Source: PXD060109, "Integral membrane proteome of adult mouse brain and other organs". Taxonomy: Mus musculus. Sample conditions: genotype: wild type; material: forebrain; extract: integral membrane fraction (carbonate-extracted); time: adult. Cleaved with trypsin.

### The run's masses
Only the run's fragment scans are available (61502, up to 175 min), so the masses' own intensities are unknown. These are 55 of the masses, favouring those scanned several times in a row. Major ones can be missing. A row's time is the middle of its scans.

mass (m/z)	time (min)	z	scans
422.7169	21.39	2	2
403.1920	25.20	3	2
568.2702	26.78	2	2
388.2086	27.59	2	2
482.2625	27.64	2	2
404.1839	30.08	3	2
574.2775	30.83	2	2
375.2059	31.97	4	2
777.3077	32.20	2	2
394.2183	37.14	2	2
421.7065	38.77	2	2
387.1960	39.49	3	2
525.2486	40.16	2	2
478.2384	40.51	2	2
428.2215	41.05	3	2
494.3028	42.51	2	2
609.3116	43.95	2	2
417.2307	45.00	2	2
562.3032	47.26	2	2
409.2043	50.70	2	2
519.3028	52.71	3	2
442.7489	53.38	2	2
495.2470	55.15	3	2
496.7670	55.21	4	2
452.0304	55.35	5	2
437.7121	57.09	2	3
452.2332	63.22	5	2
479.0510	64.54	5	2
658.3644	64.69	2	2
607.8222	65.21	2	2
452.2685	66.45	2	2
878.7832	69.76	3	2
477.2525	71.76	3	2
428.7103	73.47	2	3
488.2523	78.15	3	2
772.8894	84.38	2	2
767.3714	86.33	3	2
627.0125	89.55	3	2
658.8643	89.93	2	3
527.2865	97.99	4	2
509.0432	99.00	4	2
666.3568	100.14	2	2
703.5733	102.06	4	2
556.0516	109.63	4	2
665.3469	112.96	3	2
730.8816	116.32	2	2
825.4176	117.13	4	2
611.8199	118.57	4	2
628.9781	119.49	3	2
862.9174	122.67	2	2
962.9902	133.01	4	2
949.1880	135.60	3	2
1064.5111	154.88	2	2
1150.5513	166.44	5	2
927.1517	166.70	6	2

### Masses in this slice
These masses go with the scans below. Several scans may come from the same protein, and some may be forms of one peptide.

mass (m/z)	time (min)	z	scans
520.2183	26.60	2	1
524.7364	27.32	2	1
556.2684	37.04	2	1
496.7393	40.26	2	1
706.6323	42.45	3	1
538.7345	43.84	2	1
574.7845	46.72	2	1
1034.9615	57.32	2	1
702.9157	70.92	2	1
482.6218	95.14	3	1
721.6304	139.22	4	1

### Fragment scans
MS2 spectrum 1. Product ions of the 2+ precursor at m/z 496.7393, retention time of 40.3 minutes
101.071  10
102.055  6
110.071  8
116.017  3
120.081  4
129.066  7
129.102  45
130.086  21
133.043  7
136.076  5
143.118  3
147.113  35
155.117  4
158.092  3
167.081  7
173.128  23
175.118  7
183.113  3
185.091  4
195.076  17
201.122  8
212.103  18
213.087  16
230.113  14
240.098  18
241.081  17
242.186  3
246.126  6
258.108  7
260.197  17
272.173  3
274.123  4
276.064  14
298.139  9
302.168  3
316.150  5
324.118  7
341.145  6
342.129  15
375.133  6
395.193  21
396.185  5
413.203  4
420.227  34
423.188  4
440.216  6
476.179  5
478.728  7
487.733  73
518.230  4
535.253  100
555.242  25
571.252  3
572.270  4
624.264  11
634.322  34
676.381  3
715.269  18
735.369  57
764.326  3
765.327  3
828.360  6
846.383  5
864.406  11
Potential peptides:
#1 QETVDC(cam)LK - firm
Protein: Calcium/calmodulin-dependent protein kinase type II subunit alpha (Camk2a, P11798) (or a close relative)
Peaks accounted for: {"535.253": "y4", "487.733": "precursor-18^2+", "735.369": "y6", "129.102": "y1-18", "147.113": "y1", "634.322": "y5", "420.227": "y3", "555.242": "b5-18", "173.128": "int(TV-28)", "130.086": "y1-17", "715.269": "b6-18", "240.098": "b2-18", "260.197": "y2", "241.081": "b2-17", "342.129": "b3-17", "230.113": "a2", "276.064": "int(DC(cam))", "864.406": "y7", "101.071": "a1", "298.139": "int(TVD-18)", "201.122": "int(TV)", "133.043": "C(cam) immonium", "258.108": "b2", "102.055": "E immonium", "341.145": "b3-18", "246.126": "int(C(cam)L-28)", "828.360": "b7-18", "440.216": "b4-18", "375.133": "int(VDC(cam))", "316.150": "int(TVD)", "476.179": "int(TVDC(cam))", "274.123": "int(C(cam)L)", "518.230": "y4-17", "183.113": "int(TV-18)", "242.186": "y2-18"}

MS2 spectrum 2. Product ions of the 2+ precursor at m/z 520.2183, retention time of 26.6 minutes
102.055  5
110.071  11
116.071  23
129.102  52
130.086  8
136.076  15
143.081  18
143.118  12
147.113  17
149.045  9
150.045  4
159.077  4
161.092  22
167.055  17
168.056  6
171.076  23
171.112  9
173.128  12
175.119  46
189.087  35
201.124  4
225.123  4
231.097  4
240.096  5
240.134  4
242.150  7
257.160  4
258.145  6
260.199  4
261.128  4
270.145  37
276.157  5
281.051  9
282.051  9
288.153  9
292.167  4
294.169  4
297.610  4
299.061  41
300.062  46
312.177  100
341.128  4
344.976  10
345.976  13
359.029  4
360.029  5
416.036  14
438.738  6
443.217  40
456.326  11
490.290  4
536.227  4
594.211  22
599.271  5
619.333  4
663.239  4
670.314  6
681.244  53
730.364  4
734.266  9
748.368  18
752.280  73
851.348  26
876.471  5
Potential peptides:
#1 STVASC(triox)MHR - good
Protein: Calcium/calmodulin-dependent protein kinase type II subunit alpha (Camk2a, P11798)
Peaks accounted for: {"312.177": "y2", "752.280": "y6", "681.244": "y5", "175.119": "y1", "443.217": "y3", "270.145": "b3-18", "189.087": "b2", "851.348": "y7", "171.076": "b2-18", "161.092": "a2", "594.211": "y4", "143.118": "int(VA-28)", "173.128": "int(TV-28)", "110.071": "H immonium", "288.153": "b3", "734.266": "y6-18", "171.112": "int(VA)", "258.145": "int(VAS)", "297.610": "y4^2+", "663.239": "y5-18", "201.124": "int(TV)", "294.169": "y2-18", "341.128": "y5^2+", "240.134": "int(VAS-18)", "159.077": "int(AS)"}

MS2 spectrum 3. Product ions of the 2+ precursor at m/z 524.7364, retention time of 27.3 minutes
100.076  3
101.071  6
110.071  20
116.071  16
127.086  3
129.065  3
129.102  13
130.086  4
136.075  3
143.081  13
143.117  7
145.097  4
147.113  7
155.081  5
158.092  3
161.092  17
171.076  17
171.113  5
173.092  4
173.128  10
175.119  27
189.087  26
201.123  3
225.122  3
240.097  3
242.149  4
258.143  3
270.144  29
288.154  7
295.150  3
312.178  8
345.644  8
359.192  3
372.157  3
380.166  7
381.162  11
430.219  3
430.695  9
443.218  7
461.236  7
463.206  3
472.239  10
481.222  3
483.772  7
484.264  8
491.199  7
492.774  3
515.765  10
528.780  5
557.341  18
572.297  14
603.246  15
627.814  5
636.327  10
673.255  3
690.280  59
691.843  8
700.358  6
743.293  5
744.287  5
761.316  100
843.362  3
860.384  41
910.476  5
Relative to scan 2, this peptide measures about 9.04 Da heavier. Recurring here: scan 2's b2, b3, y1, y2 and y3. Shifted by that mass, divided by the ion's charge: that scan's y4 to 603.246, y5 to 690.280, y5^2+ to 345.644, y6 to 761.316, y7 to 860.384.
Potential peptides:
#1 STVASC(cam)MHR - firm
Protein: Calcium/calmodulin-dependent protein kinase type II subunit alpha (Camk2a, P11798)
Peaks accounted for: {"761.316": "y6", "690.280": "y5", "860.384": "y7", "270.144": "b3-18", "175.119": "y1", "189.087": "b2", "110.071": "H immonium", "161.092": "a2", "171.076": "b2-18", "603.246": "y4", "381.162": "y6^2+", "173.128": "int(TV-28)", "430.695": "y7^2+", "345.644": "y5^2+", "312.178": "y2", "288.154": "b3", "443.218": "y3", "143.117": "int(VA-28)", "171.113": "int(VA)", "744.287": "y6-17", "359.192": "b4", "201.123": "int(TV)", "843.362": "y7-17", "673.255": "y5-17", "295.150": "y2-17", "258.143": "int(VAS)", "481.222": "y8^2+", "372.157": "y6-18^2+", "158.092": "y1-17"}

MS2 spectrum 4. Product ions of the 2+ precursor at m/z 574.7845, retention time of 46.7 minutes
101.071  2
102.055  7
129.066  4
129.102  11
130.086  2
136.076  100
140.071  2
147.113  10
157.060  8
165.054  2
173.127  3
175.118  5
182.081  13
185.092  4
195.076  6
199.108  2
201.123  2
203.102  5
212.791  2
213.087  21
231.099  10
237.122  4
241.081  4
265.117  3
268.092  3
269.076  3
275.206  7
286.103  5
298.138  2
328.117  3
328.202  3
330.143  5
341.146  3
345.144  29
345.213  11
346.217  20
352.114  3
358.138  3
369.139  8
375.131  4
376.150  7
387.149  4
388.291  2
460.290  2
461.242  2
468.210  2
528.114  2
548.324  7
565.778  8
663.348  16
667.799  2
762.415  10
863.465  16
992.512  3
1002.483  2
Potential peptides:
#1 (fo)-QETVDC(cam)LKK - good
Protein: Calcium/calmodulin-dependent protein kinase type II subunit alpha (Camk2a, P11798) (or a close relative)
Peaks accounted for: {"863.465": "y7", "663.348": "y5", "129.102": "y1-18", "762.415": "y6", "147.113": "y1", "157.060": "b1", "565.778": "precursor-18^2+", "369.139": "b3-18", "102.055": "E immonium", "548.324": "y4", "275.206": "y2", "286.103": "b2", "387.149": "b3", "129.066": "a1", "375.131": "int(VDC(cam))", "268.092": "b2-18", "269.076": "b2-17", "992.512": "y8", "468.210": "b4-18", "130.086": "y1-17", "101.071": "Q immonium", "388.291": "y3"}

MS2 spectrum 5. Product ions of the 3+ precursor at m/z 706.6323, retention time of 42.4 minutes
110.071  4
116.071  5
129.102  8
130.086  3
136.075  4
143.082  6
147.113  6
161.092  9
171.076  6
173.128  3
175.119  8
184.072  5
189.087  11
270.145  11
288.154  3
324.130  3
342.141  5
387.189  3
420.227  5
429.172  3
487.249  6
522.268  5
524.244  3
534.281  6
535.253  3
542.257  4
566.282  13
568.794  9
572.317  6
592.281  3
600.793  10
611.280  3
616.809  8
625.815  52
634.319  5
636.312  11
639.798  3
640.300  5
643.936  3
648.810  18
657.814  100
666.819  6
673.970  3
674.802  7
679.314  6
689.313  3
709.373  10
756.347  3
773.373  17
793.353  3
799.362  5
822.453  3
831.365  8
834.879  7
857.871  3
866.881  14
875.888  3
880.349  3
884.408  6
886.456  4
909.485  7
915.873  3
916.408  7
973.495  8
Relative to scan 3, this peptide measures about 1069.42 Da heavier. Recurring here: scan 3's b2 and b3. Shifted by that mass, divided by the ion's charge: that scan's y5^2+ to 880.349 (y13^2+ here), y6^2+ to 915.873 (y14^2+ here).
Potential peptides:
#1 STVAS(ph)C(cam)M(ox)HRQETVDC(cam)LK - tentative
#2 STVASC(cam)M(ox)HRQET(ph)VDC(cam)LK - speculative
Protein: Calcium/calmodulin-dependent protein kinase type II subunit alpha (Camk2a, P11798)
Peaks accounted for (best match): {"866.881": "y14-98^2+", "566.282": "y9-17^2+", "270.145": "b3-18", "189.087": "b2", "161.092": "a2", "129.102": "y1-18", "831.365": "y13-98^2+", "916.408": "y15-98^2+", "171.076": "b2-18", "147.113": "y1", "634.319": "y5", "420.227": "y3", "110.071": "H immonium", "643.936": "y15^3+", "288.154": "b3", "130.086": "y1-17", "535.253": "y4", "880.349": "y13^2+", "915.873": "y14^2+", "673.970": "precursor-98^3+"}

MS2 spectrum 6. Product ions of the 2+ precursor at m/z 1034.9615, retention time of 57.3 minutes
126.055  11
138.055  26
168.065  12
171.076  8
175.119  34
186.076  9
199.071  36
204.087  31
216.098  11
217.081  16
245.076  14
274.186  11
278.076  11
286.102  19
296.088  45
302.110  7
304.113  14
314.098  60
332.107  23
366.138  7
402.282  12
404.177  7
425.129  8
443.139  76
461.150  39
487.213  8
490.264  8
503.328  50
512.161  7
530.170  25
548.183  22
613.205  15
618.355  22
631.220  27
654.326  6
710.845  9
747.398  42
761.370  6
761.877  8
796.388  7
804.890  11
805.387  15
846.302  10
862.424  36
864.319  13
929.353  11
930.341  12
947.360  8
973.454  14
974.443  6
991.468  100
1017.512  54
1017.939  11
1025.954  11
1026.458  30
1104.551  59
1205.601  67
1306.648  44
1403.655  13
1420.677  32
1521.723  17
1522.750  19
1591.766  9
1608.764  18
Potential peptides:
#1 (fo)-ESSESTNTTIEDEDTKVR - fair
#2 ESS(fo)ESTNTTIEDEDTKVR - speculative
Protein: Calcium/calmodulin-dependent protein kinase type II subunit alpha (Camk2a, P11798)
Peaks accounted for (best match): {"991.468": "y8", "443.139": "b4-18", "1205.601": "y10", "314.098": "b3-18", "1104.551": "y9", "503.328": "y4", "1306.648": "y11", "747.398": "y6", "461.150": "b4", "862.424": "y7", "175.119": "y1", "1420.677": "y12", "631.220": "b6-18", "530.170": "b5-18", "332.107": "b3", "618.355": "y5", "548.183": "b5", "1608.764": "y14", "1521.723": "y13", "217.081": "a2", "805.387": "y14^2+ iso1", "304.113": "a3", "245.076": "b2", "973.454": "y8-18", "864.319": "b8", "1403.655": "y12-17", "402.282": "y3", "804.890": "y14^2+", "274.186": "y2", "1025.954": "precursor-18^2+", "216.098": "int(TN)", "846.302": "b8-18", "710.845": "y12^2+", "761.877": "y13^2+ iso1", "947.360": "b9-18", "404.177": "int(STNT)", "974.443": "y8-17", "761.370": "y13^2+"}

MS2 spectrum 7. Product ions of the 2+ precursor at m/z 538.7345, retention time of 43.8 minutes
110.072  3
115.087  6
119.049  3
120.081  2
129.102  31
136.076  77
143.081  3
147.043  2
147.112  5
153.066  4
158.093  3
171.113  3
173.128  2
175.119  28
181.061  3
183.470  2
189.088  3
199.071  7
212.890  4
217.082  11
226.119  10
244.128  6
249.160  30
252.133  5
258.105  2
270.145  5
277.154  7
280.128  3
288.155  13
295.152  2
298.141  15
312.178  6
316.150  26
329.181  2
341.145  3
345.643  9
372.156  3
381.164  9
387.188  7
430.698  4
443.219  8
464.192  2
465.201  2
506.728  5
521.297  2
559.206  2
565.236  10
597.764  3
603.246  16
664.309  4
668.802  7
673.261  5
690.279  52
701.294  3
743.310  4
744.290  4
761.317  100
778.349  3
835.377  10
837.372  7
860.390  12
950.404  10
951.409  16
Against scan 3, the neutral mass is about 28.00 Da heavier. Recurring here: that scan's y3, y4, y5, y5^2+, y6, y6^2+, y7 and y7^2+. Shifted by that mass: scan 3's b2 to 217.082, b3 to 316.150, b4 to 387.188.
Potential peptides:
#1 (fo)-STVASC(cam)MHR - fair
#2 S(fo)TVASC(cam)MHR - speculative
Protein: Calcium/calmodulin-dependent protein kinase type II subunit alpha (Camk2a, P11798)
Peaks accounted for (best match): {"761.317": "y6", "690.279": "y5", "175.119": "y1", "316.150": "b3", "603.246": "y4", "298.141": "b3-18", "288.155": "a3", "860.390": "y7", "217.082": "b2", "345.643": "y5^2+", "381.164": "y6^2+", "443.219": "y3", "199.071": "b2-18", "387.188": "b4", "312.178": "y2", "673.261": "y5-17", "744.290": "y6-17", "430.698": "y7^2+", "743.310": "y6-18", "189.088": "a2", "110.072": "H immonium", "372.156": "y6-18^2+", "158.093": "y1-17", "171.113": "int(VA)", "295.152": "y2-17"}

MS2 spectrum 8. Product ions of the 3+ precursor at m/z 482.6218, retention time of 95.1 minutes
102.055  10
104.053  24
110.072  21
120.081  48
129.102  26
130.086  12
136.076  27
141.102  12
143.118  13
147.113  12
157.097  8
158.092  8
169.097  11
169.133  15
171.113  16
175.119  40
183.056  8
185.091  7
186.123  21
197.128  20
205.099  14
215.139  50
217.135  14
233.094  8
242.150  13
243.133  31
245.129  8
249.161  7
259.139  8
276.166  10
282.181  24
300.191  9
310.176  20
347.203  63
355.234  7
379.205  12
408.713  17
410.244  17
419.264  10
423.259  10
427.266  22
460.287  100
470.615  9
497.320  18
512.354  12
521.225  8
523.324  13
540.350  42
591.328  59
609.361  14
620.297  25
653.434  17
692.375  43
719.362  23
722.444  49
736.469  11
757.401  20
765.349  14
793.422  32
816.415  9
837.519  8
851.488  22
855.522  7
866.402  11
Potential peptides:
#1 (cam)-LKGAILTTMLATR - fair
#2 LK(cam)GAILTTMLATR - speculative
Protein: Calcium/calmodulin-dependent protein kinase type II subunit alpha (Camk2a, P11798) (or a close relative)
Peaks accounted for (best match): {"460.287": "y4", "347.203": "y3", "591.328": "y5", "215.139": "int(LT)", "692.375": "y6", "540.350": "b5", "175.119": "y1", "793.422": "y7", "282.181": "b2-17", "104.053": "M immonium", "427.266": "b4", "186.123": "int(KG)", "197.128": "int(LT-18)", "410.244": "b4-17", "653.434": "b6", "171.113": "b1", "217.135": "int(ML-28)", "205.099": "int(TM-28)", "242.150": "int(GAI)", "143.118": "a1", "523.324": "b5-17", "512.354": "a5", "141.102": "b2-18^2+", "736.469": "b7-18", "419.264": "b8-18^2+", "276.166": "y2", "259.139": "y2-17", "837.519": "b8-18", "245.129": "int(ML)", "233.094": "int(TM)", "158.092": "y1-17", "355.234": "int(GAIL)", "855.522": "b8"}

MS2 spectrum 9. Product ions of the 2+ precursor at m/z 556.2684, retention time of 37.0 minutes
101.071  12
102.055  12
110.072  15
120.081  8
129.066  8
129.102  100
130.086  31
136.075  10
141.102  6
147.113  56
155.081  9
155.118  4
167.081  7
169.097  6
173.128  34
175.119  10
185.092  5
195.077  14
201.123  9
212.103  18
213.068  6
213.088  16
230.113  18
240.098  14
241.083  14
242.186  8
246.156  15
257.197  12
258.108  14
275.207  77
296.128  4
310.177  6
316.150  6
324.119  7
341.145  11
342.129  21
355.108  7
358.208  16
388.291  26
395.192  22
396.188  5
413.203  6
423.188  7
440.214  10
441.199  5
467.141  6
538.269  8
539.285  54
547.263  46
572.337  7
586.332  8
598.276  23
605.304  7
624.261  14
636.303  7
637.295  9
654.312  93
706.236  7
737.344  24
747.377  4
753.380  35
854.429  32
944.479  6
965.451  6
Against scan 4, this peptide measures about 37.03 Da lighter. The peaks in common include scan 4's y1, y2 and y3.
Potential peptides:
#1 QETVDC(triox)LKK - good
Protein: Calcium/calmodulin-dependent protein kinase type II subunit alpha (Camk2a, P11798) (or a close relative)
Peaks accounted for: {"129.102": "y1-18", "654.312": "y5", "275.207": "y2", "147.113": "y1", "539.285": "y4", "547.263": "precursor-18^2+", "753.380": "y6", "173.128": "int(TV-28)", "854.429": "y7", "130.086": "y1-17", "388.291": "y3", "342.129": "b3-17", "230.113": "a2", "240.098": "b2-18", "258.108": "b2", "241.083": "b2-17", "257.197": "y2-18", "101.071": "a1", "102.055": "E immonium", "341.145": "b3-18", "440.214": "b4-18", "201.123": "int(TV)", "242.186": "int(LK)", "706.236": "b6-18", "636.303": "y5-18", "467.141": "int(TVDC(triox))", "316.150": "int(TVD)", "965.451": "y8-18", "441.199": "b4-17"}

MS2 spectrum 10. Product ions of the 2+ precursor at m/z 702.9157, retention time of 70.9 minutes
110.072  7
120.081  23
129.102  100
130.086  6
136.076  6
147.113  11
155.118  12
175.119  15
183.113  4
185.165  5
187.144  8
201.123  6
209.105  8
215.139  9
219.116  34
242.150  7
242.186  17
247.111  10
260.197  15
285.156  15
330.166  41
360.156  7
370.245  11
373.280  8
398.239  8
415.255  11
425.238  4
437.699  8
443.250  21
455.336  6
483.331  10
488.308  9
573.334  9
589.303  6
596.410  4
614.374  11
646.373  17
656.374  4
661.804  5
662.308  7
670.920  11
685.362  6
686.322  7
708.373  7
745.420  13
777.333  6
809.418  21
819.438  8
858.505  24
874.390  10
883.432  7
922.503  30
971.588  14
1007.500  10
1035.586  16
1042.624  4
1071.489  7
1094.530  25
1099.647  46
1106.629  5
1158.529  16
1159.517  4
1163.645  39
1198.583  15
Potential peptides:
#1 LKGAILTTM(ox)LATR - firm
Protein: Calcium/calmodulin-dependent protein kinase type II subunit alpha (Camk2a, P11798) (or a close relative)
Peaks accounted for: {"1099.647": "y11-64", "1163.645": "y11", "922.503": "y8", "858.505": "y8-64", "809.418": "y7", "646.373": "y12^2+", "242.186": "b2", "1035.586": "y9", "175.119": "y1", "971.588": "y9-64", "745.420": "y7-64", "614.374": "y12-64^2+", "370.245": "b4", "670.920": "precursor-64^2+", "483.331": "b5", "708.373": "y6", "242.150": "int(GAI)", "455.336": "a5", "1106.629": "y10", "1042.624": "y10-64", "596.410": "b6"}

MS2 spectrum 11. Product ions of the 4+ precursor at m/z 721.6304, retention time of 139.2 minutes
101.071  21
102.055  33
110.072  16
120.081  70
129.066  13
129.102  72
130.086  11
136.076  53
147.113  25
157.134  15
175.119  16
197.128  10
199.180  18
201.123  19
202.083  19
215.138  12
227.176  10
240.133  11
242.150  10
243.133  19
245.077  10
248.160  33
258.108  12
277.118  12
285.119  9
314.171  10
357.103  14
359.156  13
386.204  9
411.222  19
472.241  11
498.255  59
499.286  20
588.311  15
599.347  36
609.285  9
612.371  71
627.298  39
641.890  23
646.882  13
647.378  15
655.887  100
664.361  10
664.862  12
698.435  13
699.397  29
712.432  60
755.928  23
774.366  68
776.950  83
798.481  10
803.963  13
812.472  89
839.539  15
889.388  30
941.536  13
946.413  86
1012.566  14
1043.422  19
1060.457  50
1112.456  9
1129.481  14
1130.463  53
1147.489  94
Potential peptides:
#1 KQEIIKVTEQLIEAISNGDFESYTK - firm
Protein: Calcium/calmodulin-dependent protein kinase type II subunit alpha (Camk2a, P11798)
Peaks accounted for: {"655.887": "b11^2+", "1147.489": "y10", "812.472": "b14^2+", "946.413": "y8", "776.950": "b13^2+", "129.102": "y1-18", "612.371": "b5", "120.081": "b2-18^2+", "774.366": "y6", "712.432": "b12^2+", "498.255": "y4", "136.076": "Y immonium", "1130.463": "y10-17", "1060.457": "y9", "627.298": "y5", "599.347": "b10^2+", "102.055": "E immonium", "248.160": "y2", "889.388": "y7", "147.113": "y1", "101.071": "Q immonium", "499.286": "b4", "201.123": "int(VT)", "202.083": "int(SN)", "243.133": "int(EI)", "1043.422": "y9-17", "411.222": "y3", "199.180": "int(II-28)", "647.378": "b11-17^2+", "839.539": "b7", "1129.481": "y10-18", "646.882": "b11-18^2+", "359.156": "int(TEQ)", "803.963": "b14-17^2+", "215.138": "int(EI-28)", "277.118": "int(FE)", "258.108": "int(QE)", "130.086": "y1-17", "240.133": "b2-17", "472.241": "int(TEQL)", "242.150": "int(QL)", "314.171": "int(IEA)", "227.176": "int(II)", "609.285": "y5-18", "386.204": "b3"}

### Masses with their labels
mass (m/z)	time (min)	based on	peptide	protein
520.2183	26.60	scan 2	STVASC(triox)MHR	Camk2a
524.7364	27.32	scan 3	STVASC(cam)MHR	Camk2a
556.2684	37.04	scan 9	QETVDC(triox)LKK	Camk2a (or a close relative)
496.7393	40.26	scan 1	QETVDC(cam)LK	Camk2a (or a close relative)
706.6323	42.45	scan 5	STVAS(ph)C(cam)M(ox)HRQETVDC(cam)LK (site uncertain)	Camk2a
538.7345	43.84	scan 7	(fo)-STVASC(cam)MHR (site uncertain)	Camk2a
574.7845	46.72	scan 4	(fo)-QETVDC(cam)LKK	Camk2a (or a close relative)
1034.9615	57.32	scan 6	(fo)-ESSESTNTTIEDEDTKVR (site uncertain)	Camk2a
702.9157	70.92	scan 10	LKGAILTTM(ox)LATR	Camk2a (or a close relative)
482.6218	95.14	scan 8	(cam)-LKGAILTTMLATR (site uncertain)	Camk2a (or a close relative)
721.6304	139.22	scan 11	KQEIIKVTEQLIEAISNGDFESYTK	Camk2a

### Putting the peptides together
- Scans 1, 2, 3, 4, 5, 6, 7, 8, 9, 10 and 11: 7 peptides of Calcium/calmodulin-dependent protein kinase type II subunit alpha (Camk2a, P11798). These scans cover residues 275-292, 299-311 and 329-371 of its 478 residues. 3 of the peptides could also come from a close relative.